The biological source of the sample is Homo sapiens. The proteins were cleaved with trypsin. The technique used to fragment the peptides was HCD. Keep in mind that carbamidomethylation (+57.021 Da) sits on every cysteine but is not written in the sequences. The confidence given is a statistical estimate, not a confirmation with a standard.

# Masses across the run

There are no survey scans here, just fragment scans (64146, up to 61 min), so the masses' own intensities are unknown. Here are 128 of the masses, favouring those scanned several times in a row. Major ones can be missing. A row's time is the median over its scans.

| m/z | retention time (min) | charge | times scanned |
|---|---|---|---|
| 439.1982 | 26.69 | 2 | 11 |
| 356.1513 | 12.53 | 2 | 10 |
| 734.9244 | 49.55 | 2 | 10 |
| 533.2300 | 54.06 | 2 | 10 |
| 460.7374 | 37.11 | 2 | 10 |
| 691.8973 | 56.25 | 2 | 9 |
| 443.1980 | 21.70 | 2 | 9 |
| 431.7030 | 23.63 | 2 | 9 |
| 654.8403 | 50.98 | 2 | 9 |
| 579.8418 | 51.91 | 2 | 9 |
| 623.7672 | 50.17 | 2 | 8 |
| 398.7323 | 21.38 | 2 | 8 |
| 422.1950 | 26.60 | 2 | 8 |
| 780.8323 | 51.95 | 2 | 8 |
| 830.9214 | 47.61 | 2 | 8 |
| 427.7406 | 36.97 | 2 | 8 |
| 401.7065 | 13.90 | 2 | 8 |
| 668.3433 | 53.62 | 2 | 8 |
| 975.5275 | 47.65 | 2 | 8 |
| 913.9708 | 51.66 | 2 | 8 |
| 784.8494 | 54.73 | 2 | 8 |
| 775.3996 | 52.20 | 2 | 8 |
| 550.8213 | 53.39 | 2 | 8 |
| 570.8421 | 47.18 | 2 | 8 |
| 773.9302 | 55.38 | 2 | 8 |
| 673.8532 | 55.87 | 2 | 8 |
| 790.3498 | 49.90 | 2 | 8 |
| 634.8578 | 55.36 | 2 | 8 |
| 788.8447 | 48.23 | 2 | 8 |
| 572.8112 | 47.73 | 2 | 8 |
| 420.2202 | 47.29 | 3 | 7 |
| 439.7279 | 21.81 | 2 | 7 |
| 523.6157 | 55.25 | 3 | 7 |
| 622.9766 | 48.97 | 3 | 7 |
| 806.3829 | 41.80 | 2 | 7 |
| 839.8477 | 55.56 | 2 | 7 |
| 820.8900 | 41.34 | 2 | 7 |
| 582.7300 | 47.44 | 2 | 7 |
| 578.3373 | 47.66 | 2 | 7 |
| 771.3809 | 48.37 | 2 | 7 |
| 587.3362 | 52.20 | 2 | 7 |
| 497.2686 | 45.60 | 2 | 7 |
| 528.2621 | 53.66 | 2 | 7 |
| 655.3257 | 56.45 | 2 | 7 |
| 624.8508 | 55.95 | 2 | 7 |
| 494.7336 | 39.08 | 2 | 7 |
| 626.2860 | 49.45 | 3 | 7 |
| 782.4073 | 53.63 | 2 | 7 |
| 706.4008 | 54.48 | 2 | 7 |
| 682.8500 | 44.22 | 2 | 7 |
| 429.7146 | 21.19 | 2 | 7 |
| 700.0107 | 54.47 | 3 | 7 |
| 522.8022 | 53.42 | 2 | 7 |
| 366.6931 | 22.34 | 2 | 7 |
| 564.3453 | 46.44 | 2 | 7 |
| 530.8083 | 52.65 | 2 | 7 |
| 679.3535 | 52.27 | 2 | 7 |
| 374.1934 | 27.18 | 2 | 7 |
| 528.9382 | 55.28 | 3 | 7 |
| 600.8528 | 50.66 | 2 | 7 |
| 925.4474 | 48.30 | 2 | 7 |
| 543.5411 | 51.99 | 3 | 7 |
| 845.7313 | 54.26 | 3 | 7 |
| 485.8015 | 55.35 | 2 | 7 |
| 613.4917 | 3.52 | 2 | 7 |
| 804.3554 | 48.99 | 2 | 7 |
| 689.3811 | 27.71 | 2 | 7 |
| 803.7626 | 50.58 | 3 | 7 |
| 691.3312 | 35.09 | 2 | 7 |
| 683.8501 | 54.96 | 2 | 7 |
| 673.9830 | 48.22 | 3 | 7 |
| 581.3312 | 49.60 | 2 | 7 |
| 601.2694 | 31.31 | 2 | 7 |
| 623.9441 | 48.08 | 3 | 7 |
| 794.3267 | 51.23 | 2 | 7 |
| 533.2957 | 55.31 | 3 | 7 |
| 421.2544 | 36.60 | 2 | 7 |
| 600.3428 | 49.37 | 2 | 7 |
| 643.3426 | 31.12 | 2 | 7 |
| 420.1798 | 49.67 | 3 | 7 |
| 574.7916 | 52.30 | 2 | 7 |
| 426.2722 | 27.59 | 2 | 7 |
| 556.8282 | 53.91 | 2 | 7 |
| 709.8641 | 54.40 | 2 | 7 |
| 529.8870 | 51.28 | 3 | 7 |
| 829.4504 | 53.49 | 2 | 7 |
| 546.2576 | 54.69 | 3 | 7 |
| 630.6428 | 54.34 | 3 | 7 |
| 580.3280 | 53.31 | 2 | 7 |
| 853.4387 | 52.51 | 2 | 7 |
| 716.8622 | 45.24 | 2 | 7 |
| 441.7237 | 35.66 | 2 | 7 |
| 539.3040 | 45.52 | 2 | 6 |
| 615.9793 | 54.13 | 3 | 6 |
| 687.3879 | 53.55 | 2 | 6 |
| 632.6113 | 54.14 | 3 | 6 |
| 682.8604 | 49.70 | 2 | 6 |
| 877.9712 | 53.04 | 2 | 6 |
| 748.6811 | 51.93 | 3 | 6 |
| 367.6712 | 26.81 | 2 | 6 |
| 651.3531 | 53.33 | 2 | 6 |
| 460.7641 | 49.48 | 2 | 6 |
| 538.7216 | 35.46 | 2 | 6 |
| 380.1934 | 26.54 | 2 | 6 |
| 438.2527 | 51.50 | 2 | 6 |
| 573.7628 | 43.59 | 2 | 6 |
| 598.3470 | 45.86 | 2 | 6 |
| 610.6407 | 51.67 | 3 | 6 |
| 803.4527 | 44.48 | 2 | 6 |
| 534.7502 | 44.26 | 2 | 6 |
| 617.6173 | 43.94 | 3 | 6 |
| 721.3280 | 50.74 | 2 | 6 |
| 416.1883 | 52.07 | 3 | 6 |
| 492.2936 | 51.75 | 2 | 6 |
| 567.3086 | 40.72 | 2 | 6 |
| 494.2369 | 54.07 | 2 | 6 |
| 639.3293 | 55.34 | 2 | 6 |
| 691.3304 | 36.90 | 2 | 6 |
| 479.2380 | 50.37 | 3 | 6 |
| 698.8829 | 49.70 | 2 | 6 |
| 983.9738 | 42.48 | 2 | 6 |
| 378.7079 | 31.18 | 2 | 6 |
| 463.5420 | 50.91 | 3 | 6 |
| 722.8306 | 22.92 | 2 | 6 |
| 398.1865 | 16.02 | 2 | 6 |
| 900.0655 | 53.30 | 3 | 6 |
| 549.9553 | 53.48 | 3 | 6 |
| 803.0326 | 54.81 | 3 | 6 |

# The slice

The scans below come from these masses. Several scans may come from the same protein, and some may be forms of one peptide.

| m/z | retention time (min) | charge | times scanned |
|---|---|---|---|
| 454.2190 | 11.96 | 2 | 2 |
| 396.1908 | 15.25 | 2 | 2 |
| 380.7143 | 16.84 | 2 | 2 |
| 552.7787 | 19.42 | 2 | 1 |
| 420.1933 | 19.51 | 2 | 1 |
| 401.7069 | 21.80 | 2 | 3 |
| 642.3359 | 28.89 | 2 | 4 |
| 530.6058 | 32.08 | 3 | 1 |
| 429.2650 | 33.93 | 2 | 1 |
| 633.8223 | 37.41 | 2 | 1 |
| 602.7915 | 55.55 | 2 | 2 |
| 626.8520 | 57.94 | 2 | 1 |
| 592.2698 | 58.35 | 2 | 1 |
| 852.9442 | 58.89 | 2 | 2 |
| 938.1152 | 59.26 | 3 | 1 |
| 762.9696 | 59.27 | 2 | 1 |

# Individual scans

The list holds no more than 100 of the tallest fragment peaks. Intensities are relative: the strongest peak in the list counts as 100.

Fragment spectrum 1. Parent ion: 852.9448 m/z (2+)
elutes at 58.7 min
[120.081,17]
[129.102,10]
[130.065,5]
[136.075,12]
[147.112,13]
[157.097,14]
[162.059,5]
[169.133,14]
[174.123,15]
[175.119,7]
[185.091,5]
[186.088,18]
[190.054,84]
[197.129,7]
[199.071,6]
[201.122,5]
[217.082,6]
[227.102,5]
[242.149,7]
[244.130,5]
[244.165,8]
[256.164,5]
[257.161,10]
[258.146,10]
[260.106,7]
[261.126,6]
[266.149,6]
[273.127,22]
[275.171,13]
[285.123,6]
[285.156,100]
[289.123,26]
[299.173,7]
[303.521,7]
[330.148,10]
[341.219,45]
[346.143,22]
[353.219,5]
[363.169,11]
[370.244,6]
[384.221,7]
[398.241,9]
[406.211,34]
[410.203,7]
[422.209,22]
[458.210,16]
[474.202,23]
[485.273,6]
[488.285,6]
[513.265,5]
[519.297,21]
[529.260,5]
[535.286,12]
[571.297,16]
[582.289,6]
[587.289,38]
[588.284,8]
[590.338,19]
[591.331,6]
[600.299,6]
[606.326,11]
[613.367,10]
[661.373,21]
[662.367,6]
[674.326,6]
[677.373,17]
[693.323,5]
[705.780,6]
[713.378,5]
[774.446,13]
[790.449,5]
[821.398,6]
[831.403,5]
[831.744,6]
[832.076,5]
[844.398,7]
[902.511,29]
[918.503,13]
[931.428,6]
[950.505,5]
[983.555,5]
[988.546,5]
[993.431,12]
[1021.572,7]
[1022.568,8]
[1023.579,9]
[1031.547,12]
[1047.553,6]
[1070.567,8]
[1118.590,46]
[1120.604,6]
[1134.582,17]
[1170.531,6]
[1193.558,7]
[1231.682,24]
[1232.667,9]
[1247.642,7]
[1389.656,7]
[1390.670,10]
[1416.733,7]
Putative peptide: [Acetyl]-M[Oxidation]VGQLSEGAIAAIMQK - 0.90
From: Replication protein A 70 kDa DNA-binding subunit (RPA1, P27694)
Identified fragments: y1-H2O 129.102 | y1 147.112 | a1 162.059 | b1 190.054 | internal-GAI 242.149 | internal-AIA 256.164 | y2-H2O 257.161 | y2-NH3 258.146 | a2 261.126 | y2 275.171 | internal-VGQ 285.156 | b2 289.123 | internal-GQL 299.173 | b3 346.143 | internal-VGQL 398.241 | y3 406.211 | b4-CH4SO 410.203 | b4 474.202 | y4 519.297 | b5 587.289 | y5 590.338 | y6 661.373 | b6 674.326 | y7 774.446 | y9 902.511 | b9 931.428 | y10 1031.547 | y11 1118.590 | y12 1231.682 | y14 1416.733

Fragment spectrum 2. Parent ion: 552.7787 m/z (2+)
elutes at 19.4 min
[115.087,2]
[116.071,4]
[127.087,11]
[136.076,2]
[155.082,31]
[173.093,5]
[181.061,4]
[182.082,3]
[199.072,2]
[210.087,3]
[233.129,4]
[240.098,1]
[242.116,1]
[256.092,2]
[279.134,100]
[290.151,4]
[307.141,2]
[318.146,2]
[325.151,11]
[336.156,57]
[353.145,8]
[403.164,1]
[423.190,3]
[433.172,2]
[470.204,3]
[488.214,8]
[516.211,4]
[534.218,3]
Putative peptide: LSRRADDDR as its M+1 isotope - 0.25
From: Eukaryotic translation initiation factor 3 subunit A (EIF3A, Q14152), if the peptide is right
Identified fragments: y2 290.151

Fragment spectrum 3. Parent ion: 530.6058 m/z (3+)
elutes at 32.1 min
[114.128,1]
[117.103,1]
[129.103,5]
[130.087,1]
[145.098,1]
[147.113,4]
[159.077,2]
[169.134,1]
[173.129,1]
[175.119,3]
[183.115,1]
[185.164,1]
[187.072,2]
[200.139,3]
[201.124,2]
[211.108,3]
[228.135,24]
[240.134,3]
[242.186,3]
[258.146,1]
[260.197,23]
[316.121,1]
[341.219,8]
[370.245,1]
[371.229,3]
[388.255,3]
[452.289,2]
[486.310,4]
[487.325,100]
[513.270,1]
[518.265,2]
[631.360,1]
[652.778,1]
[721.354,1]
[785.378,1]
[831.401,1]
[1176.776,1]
Putative peptide: no confident match

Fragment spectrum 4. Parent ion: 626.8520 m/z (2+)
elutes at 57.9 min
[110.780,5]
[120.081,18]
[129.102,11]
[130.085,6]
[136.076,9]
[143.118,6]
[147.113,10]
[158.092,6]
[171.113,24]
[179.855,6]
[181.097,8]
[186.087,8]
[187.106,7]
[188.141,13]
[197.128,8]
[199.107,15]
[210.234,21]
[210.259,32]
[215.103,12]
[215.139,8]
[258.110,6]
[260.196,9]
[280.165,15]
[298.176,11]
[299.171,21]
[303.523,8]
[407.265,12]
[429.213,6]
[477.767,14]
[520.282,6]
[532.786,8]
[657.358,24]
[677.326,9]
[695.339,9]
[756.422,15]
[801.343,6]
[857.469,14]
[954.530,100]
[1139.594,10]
Putative peptide: IGQPTVSYFLK - 0.99
From: Large ribosomal subunit protein uL11m (MRPL11, Q9Y3B7)
Identified fragments: imm. F 120.081 | y1-H2O 129.102 | y1-NH3 130.085 | imm. Y 136.076 | a2 143.118 | y1 147.113 | internal-GQ-CO 158.092 | b2 171.113 | internal-PT-H2O 181.097 | internal-GQ 186.087 | internal-VS 187.106 | internal-PT 199.107 | y2 260.196 | internal-PTV-H2O 280.165 | internal-PTV 298.176 | b3 299.171 | y3 407.265 | y8(2+) 477.767 | y9-H2O(2+) 532.786 | y5 657.358 | internal-PTVSYF 695.339 | y6 756.422 | y7 857.469 | y8 954.530 | y10 1139.594

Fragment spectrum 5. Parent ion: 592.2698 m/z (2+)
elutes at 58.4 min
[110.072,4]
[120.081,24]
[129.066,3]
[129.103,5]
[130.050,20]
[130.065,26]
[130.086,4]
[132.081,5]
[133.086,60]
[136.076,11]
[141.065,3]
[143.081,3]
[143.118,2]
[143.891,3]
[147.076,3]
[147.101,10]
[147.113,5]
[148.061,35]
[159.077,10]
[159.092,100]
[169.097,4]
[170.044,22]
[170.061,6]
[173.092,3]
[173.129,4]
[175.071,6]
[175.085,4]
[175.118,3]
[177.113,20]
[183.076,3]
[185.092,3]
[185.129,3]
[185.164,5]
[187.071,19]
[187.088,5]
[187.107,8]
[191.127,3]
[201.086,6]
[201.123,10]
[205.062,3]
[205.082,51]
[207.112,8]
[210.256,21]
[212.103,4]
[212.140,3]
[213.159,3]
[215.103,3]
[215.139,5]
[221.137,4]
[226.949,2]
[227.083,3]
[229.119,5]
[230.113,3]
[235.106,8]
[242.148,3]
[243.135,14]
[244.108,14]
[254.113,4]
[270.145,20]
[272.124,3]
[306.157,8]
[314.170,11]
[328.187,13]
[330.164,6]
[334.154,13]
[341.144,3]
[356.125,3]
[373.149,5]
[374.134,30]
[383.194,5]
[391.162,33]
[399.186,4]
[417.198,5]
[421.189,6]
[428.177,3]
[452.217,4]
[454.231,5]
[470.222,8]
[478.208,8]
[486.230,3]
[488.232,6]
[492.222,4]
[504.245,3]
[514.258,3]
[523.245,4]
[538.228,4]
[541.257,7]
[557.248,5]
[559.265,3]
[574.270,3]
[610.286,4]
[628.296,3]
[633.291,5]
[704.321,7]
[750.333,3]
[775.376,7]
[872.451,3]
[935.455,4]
Putative peptide: SSLEAASFWGE - 0.99
From: Serine/threonine-protein kinase RIO2 (RIOK2, Q9BVS4)
Identified fragments: imm. F 120.081 | y1-H2O 130.050 | internal-AS-H2O 141.065 | internal-AA 143.081 | a2 147.076 | y1 148.061 | internal-AS 159.077 | imm. W 159.092 | internal-EA-CO 173.092 | internal-SL-CO 173.129 | b2 175.071 | internal-EA-H2O 183.076 | y2-H2O 187.071 | internal-EA 201.086 | internal-SL 201.123 | y2 205.082 | internal-SF-CO 207.112 | internal-AAS-H2O 212.103 | internal-LE-CO 215.139 | internal-AAS 230.113 | internal-SF 235.106 | internal-LE 243.135 | internal-WG 244.108 | internal-EAA-H2O 254.113 | b3-H2O 270.145 | internal-EAA 272.124 | internal-FW-CO 306.157 | internal-LEA 314.170 | internal-SLE 330.164 | internal-FW 334.154 | y3-H2O 373.149 | y3 391.162 | b4-H2O 399.186 | b4 417.198 | internal-SFW 421.189 | b5-H2O 470.222 | internal-SFWG 478.208 | b5 488.232 | internal-ASFW 492.222 | y4 538.228 | b6-H2O 541.257 | b6 559.265 | b7-H2O 628.296

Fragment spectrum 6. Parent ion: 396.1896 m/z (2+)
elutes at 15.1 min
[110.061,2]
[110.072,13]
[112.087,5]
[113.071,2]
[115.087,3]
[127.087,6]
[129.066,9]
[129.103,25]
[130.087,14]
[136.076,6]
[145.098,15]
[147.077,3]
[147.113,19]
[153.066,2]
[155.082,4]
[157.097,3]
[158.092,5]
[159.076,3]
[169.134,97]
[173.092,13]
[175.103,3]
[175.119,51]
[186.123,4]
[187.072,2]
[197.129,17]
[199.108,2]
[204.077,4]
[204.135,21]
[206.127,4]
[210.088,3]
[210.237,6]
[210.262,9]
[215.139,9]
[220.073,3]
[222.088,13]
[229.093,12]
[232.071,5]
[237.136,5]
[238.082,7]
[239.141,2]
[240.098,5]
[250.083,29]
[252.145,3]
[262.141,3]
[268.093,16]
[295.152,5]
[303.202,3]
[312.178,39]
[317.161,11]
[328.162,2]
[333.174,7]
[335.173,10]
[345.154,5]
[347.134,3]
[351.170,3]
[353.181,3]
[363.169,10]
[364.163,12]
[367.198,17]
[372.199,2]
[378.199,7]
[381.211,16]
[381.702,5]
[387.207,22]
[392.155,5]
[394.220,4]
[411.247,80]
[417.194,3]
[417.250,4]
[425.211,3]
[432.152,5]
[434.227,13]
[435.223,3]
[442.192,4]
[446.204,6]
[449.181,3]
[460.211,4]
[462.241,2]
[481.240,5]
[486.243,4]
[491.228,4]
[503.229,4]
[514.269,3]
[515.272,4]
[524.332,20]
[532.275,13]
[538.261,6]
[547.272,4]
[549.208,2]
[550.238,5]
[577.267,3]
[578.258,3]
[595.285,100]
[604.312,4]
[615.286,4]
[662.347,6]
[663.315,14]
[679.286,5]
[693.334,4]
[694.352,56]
Putative peptide: QLGCADK - 0.90
From: Scavenger receptor cysteine-rich type 1 protein M130 (CD163, Q86VB7)
Identified fragments: y1-H2O 129.103 | y1-NH3 130.087 | y1 147.113 | y2 262.141 | y3 333.174 | y6 663.315

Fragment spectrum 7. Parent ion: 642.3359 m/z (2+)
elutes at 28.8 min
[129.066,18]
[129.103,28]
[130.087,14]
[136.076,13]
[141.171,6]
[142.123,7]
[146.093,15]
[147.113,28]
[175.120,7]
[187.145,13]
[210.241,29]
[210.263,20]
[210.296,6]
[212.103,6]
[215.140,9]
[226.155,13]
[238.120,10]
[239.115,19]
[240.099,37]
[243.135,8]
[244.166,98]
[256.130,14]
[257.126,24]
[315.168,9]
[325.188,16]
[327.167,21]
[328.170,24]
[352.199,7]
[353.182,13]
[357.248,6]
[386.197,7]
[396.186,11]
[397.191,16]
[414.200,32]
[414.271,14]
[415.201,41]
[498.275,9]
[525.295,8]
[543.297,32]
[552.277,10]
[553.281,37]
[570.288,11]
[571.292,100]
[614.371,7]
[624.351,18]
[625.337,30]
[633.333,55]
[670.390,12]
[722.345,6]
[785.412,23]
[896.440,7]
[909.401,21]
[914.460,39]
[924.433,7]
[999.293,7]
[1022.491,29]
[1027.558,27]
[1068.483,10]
Putative peptide: QQIEDQQGLPK - 0.99
From: 2'-5'-oligoadenylate synthase-like protein (OASL, Q15646)
Identified fragments: y1-H2O 129.103 | y1-NH3 130.087 | y1 147.113 | internal-IE-CO 215.140 | y2-H2O 226.155 | b2-H2O 239.115 | b2-NH3 240.099 | internal-IE 243.135 | y2 244.166 | b2 257.126 | b3-H2O 352.199 | b3-NH3 353.182 | y3 357.248 | y4 414.271 | prec-H2O(2+) 633.333 | y6 670.390 | y7 785.412 | y8-H2O 896.440 | b8-H2O 909.401 | y8 914.460 | b9-H2O 1022.491 | y9 1027.558

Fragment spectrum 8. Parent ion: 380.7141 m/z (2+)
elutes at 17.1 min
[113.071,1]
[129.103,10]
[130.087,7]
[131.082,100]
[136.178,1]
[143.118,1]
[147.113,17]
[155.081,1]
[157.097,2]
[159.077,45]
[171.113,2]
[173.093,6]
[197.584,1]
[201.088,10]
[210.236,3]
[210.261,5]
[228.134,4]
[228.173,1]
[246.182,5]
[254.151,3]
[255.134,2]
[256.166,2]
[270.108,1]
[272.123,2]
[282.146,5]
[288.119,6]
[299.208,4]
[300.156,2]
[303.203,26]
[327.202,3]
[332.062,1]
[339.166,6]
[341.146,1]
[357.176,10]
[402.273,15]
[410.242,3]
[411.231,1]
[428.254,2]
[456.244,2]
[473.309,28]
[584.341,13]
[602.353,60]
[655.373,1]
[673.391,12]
Putative peptide: SAEAVGVK - 0.99
From: Replication protein A 70 kDa DNA-binding subunit (RPA1, P27694)
Identified fragments: y1-H2O 129.103 | y1-NH3 130.087 | a2 131.082 | internal-AV-CO 143.118 | y1 147.113 | internal-VG 157.097 | b2 159.077 | internal-AV 171.113 | internal-AE-CO 173.093 | internal-AE 201.088 | internal-AVG 228.134 | y2-H2O 228.173 | y2 246.182 | internal-VGV 256.166 | b3-H2O 270.108 | internal-AEA 272.123 | internal-EAV-H2O 282.146 | b3 288.119 | internal-EAV 300.156 | y3 303.203 | internal-AVGV 327.202 | b4-H2O 341.146 | internal-EAVG 357.176 | y4 402.273 | y5 473.309 | y6-H2O 584.341 | y6 602.353 | y7-H2O 655.373 | y7 673.391

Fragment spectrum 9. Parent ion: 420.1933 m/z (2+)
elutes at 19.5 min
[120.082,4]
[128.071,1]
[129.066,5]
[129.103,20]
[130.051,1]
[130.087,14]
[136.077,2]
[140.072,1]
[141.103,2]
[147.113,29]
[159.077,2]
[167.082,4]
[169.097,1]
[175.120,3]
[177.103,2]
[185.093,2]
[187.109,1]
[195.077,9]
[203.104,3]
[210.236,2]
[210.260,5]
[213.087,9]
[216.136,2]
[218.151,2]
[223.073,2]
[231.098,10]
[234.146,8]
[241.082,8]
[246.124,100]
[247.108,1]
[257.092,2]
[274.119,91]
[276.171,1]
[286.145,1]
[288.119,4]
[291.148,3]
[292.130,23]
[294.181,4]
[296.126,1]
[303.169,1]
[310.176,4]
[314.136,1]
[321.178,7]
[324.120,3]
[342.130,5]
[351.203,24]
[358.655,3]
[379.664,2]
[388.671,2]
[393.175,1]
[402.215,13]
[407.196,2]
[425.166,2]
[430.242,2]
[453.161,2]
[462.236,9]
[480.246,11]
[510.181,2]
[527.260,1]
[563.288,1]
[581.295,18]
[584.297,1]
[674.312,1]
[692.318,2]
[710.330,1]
Putative peptide: EETEGFK - 0.99
From: Parafibromin (CDC73, Q6P1J9)
Identified fragments: imm. F 120.082 | y1-H2O 129.103 | y1-NH3 130.087 | y1 147.113 | a2 231.098 | b2-H2O 241.082 | y2-H2O 276.171 | internal-TEG 288.119 | y5(2+) 291.148 | y2 294.181 | b3-H2O 342.130 | y3 351.203 | y4-H2O 462.236 | y4 480.246 | y5-H2O 563.288 | y5 581.295 | y6-H2O 692.318 | y6 710.330

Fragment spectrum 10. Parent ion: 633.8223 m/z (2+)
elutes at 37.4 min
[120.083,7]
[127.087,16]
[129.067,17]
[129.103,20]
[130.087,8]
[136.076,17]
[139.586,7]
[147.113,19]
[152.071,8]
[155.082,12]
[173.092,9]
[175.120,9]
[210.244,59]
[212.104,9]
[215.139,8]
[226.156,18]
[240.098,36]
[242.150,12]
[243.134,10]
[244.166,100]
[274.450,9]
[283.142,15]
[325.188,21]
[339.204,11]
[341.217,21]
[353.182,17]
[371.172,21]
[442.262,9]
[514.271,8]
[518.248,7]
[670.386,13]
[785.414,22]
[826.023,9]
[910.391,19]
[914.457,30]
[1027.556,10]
Against scan 7, the neutral mass is about 17.03 Da lighter. The peaks in common include that scan's y1, y2, y6, y7 and y8. Shifted by that mass: that scan's b2 to 240.098.
Putative peptide: [Gln->pyro-Glu]-QQIEDQQGLPK - 0.99
From: 2'-5'-oligoadenylate synthase-like protein (OASL, Q15646)
Identified fragments: y1-H2O 129.103 | y1-NH3 130.087 | y1 147.113 | a2 212.104 | internal-IE-CO 215.139 | y2-H2O 226.156 | b2 240.098 | internal-QI 242.150 | internal-IE 243.134 | y2 244.166 | a3 325.188 | b3 353.182 | y9(2+) 514.271 | y6 670.386 | y7 785.414 | b8 910.391 | y8 914.457

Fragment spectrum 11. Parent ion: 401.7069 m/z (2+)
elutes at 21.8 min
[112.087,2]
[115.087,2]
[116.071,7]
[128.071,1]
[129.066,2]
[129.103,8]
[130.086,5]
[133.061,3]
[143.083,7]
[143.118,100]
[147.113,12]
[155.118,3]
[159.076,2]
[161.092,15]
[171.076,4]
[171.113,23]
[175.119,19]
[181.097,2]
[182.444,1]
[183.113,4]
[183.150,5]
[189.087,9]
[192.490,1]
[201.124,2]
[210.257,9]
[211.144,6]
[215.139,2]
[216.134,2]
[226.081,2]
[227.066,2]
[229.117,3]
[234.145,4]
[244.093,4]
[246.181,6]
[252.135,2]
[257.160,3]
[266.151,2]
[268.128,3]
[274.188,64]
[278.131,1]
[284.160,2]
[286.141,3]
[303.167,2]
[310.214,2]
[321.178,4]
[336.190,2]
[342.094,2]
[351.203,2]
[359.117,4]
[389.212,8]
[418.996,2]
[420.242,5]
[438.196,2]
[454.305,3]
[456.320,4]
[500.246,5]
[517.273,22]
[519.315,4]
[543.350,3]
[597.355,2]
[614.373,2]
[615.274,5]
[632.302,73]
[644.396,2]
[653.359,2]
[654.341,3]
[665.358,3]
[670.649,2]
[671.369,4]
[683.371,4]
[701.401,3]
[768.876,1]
Putative peptide: GLDQDVR - 0.99
From: 2'-5'-oligoadenylate synthase-like protein (OASL, Q15646)
Identified fragments: imm. R-NH3 112.087 | a2 143.118 | b2 171.113 | y1 175.119 | internal-LD-CO 201.124 | internal-LD 229.117 | internal-DQ 244.093 | y2-NH3 257.160 | b3-H2O 268.128 | y2 274.188 | b3 286.141 | internal-DQD 359.117 | y3 389.212 | y4-NH3 500.246 | y4 517.273 | y5-NH3 615.274 | y5 632.302

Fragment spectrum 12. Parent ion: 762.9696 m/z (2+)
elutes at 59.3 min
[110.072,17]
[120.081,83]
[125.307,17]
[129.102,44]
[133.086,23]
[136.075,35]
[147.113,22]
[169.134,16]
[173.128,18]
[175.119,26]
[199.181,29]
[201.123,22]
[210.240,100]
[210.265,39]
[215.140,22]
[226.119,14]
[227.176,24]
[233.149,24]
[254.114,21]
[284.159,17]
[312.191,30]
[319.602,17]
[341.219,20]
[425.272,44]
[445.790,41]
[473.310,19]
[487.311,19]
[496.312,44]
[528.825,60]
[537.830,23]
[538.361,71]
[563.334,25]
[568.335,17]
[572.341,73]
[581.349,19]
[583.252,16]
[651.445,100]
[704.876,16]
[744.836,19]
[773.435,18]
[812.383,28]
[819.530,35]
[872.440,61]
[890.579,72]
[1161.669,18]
Putative peptide: TPIIIIPAATTSLIT - 0.99
From: Parafibromin (CDC73, Q6P1J9)
Identified fragments: y2-H2O 215.140 | y2 233.149 | b3 312.191 | b4 425.272 | b5 538.361 | b6 651.445 | b8 819.530 | b9 890.579 | b12-H2O 1161.669

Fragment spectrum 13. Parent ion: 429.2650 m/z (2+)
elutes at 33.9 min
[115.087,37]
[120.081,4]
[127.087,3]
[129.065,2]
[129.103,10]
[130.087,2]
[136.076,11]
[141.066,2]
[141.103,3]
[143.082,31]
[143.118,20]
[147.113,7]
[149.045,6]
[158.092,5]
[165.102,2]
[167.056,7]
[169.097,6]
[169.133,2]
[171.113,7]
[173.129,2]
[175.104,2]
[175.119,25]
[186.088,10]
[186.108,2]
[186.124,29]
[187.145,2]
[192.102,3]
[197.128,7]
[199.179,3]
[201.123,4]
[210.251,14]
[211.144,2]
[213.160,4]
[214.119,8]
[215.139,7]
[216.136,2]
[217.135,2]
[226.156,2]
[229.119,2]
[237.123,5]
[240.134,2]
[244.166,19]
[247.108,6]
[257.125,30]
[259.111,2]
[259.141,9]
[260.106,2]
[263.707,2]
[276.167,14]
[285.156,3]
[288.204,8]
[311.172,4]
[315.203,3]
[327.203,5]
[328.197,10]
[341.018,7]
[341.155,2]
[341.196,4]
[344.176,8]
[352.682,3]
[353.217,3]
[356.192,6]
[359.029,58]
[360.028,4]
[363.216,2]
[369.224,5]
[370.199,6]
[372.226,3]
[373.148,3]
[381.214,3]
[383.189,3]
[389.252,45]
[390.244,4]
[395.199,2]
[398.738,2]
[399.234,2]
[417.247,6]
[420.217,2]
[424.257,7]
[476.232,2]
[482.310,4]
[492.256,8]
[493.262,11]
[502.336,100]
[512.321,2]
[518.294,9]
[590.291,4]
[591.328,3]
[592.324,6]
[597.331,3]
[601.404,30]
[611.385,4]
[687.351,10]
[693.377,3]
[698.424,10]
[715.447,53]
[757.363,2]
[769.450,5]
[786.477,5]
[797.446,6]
Putative peptide: AANVLITR - 0.99
From: Cyclin-dependent kinase 9 (CDK9, P50750)
Identified fragments: a2 115.087 | b2 143.082 | y1-NH3 158.092 | y1 175.119 | internal-AN 186.088 | internal-NV-CO 186.124 | internal-IT-CO 187.145 | internal-IT-H2O 197.128 | internal-VL 213.160 | internal-NV 214.119 | internal-IT 215.139 | b3 257.125 | y2-NH3 259.141 | y2 276.167 | internal-ANV 285.156 | internal-NVL 327.203 | a4 328.197 | b4 356.192 | y3-NH3 372.226 | y3 389.252 | y4 502.336 | y5 601.404 | y6-NH3 698.424 | y6 715.447 | y7 786.477

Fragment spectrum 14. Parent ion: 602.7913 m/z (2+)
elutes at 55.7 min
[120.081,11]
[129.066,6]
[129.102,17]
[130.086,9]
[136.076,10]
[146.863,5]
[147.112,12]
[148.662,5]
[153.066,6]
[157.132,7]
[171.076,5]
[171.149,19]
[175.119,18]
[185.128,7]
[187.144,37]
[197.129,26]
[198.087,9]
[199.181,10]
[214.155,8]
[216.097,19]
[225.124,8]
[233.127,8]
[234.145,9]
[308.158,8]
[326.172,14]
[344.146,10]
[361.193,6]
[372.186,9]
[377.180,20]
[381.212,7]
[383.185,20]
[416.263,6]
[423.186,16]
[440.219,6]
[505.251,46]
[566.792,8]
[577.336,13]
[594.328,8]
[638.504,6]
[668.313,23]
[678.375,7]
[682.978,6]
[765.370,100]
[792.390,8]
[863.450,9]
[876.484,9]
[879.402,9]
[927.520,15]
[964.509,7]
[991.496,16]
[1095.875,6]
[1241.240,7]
Putative peptide: [Gln->pyro-Glu]-QLTNPYGSWR - 0.99
From: Large ribosomal subunit protein mL45 (MRPL45, Q9BRJ2)
Identified fragments: imm. Y 136.076 | y1 175.119 | a2 197.129 | internal-TN-H2O 198.087 | internal-TN 216.097 | b2 225.124 | b3-H2O 308.158 | b3 326.172 | y2 361.193 | y6(2+) 383.185 | b4-NH3 423.186 | b4 440.219 | y4 505.251 | y5 668.313 | y6 765.370 | y7 879.402

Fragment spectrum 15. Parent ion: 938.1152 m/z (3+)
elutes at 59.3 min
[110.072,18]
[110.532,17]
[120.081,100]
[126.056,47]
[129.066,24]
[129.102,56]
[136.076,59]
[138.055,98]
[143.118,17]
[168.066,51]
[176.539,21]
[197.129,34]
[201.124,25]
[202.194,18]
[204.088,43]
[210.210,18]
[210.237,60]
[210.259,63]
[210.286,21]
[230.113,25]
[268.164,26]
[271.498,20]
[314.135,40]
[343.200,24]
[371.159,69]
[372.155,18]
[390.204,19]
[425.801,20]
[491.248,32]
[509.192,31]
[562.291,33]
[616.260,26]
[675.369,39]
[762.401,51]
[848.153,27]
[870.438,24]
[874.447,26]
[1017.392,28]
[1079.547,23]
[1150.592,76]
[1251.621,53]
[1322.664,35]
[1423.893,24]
Putative peptide: M[Oxidation]QDLDEDATLTQLATAW[Dioxidation]VSLATGGEK - 0.40
From: Coatomer subunit epsilon (COPE, O14579), if the peptide is right
Identified fragments: y1-H2O 129.102 | internal-ATG 230.113 | internal-LTQ 343.200 | y4 390.204 | y5 491.248 | y6 562.291 | y7 675.369 | y8 762.401 | b9-H2O 1017.392 | y10 1079.547 | y11 1150.592 | y12 1251.621 | y13 1322.664

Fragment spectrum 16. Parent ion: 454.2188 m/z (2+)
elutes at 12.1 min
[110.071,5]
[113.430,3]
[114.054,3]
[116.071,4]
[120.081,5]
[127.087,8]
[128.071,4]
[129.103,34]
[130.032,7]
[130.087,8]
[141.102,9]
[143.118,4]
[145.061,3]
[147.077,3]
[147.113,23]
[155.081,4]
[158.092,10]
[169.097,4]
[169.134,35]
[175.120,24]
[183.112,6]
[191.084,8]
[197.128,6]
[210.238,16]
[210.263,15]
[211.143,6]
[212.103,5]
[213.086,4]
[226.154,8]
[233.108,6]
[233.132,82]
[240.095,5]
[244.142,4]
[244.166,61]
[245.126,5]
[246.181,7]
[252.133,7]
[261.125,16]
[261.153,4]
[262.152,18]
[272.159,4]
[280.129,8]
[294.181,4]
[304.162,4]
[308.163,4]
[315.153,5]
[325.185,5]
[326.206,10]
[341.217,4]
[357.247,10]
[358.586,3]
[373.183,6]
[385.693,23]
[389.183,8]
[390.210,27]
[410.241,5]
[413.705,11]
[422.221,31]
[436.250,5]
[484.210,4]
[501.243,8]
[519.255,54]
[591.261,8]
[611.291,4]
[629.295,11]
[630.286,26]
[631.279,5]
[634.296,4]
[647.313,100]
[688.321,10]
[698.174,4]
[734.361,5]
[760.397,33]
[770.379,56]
Putative peptide: M[Oxidation]LQENTR - 0.99
From: Transcription initiation factor TFIID subunit 1 (TAF1, P21675)
Identified fragments: y1-NH3 158.092 | y1 175.120 | b2-CH4SO 197.128 | a2 233.132 | b2 261.125 | y5-H2O(2+) 315.153 | b3-CH4SO 325.185 | y3-NH3 373.183 | b3 389.183 | y3 390.210 | prec-CH4SO(2+) 422.221 | y4-H2O 501.243 | y4 519.255 | y5-H2O 629.295 | y5-NH3 630.286 | y5 647.313 | y6 760.397

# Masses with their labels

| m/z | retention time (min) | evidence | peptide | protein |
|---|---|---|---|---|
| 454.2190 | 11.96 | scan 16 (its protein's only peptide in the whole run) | M[Oxidation]LQENTR | TAF1 (rests on one peptide) |
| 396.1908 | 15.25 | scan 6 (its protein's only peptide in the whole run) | QLGCADK | CD163 (rests on one peptide) |
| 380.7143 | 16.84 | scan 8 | SAEAVGVK | RPA1 |
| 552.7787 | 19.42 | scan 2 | LSRRADDDR as its M+1 isotope (only a guess) | EIF3A, if the peptide is right |
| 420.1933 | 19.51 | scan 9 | EETEGFK | CDC73 |
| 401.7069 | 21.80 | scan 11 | GLDQDVR | OASL |
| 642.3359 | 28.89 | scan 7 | QQIEDQQGLPK | OASL |
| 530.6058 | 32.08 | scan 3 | unassigned | - |
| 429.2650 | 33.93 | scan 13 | AANVLITR | CDK9 |
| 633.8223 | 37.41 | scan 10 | [Gln->pyro-Glu]-QQIEDQQGLPK | OASL |
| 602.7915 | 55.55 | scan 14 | [Gln->pyro-Glu]-QLTNPYGSWR | MRPL45 |
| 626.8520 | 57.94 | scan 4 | IGQPTVSYFLK | MRPL11 |
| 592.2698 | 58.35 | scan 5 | SSLEAASFWGE | RIOK2 |
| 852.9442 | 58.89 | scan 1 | [Acetyl]-M[Oxidation]VGQLSEGAIAAIMQK | RPA1 |
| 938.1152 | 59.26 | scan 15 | M[Oxidation]QDLDEDATLTQLATAW[Dioxidation]VSLATGGEK (only a guess) | COPE, if the peptide is right |
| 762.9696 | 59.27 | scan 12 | TPIIIIPAATTSLIT | CDC73 |

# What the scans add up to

- Scans 1 and 8: 2 peptides of Replication protein A 70 kDa DNA-binding subunit (RPA1, P27694). These scans cover residues 1-16 and 104-111 of its 616 residues.
- Scans 7, 10 and 11: 2 peptides of 2'-5'-oligoadenylate synthase-like protein (OASL, Q15646). These scans cover residues 54-60 and 461-471 of its 514 residues.
- Scans 9 and 12: 2 peptides of Parafibromin (CDC73, Q6P1J9). These scans cover residues 302-308 and 359-373 of its 531 residues.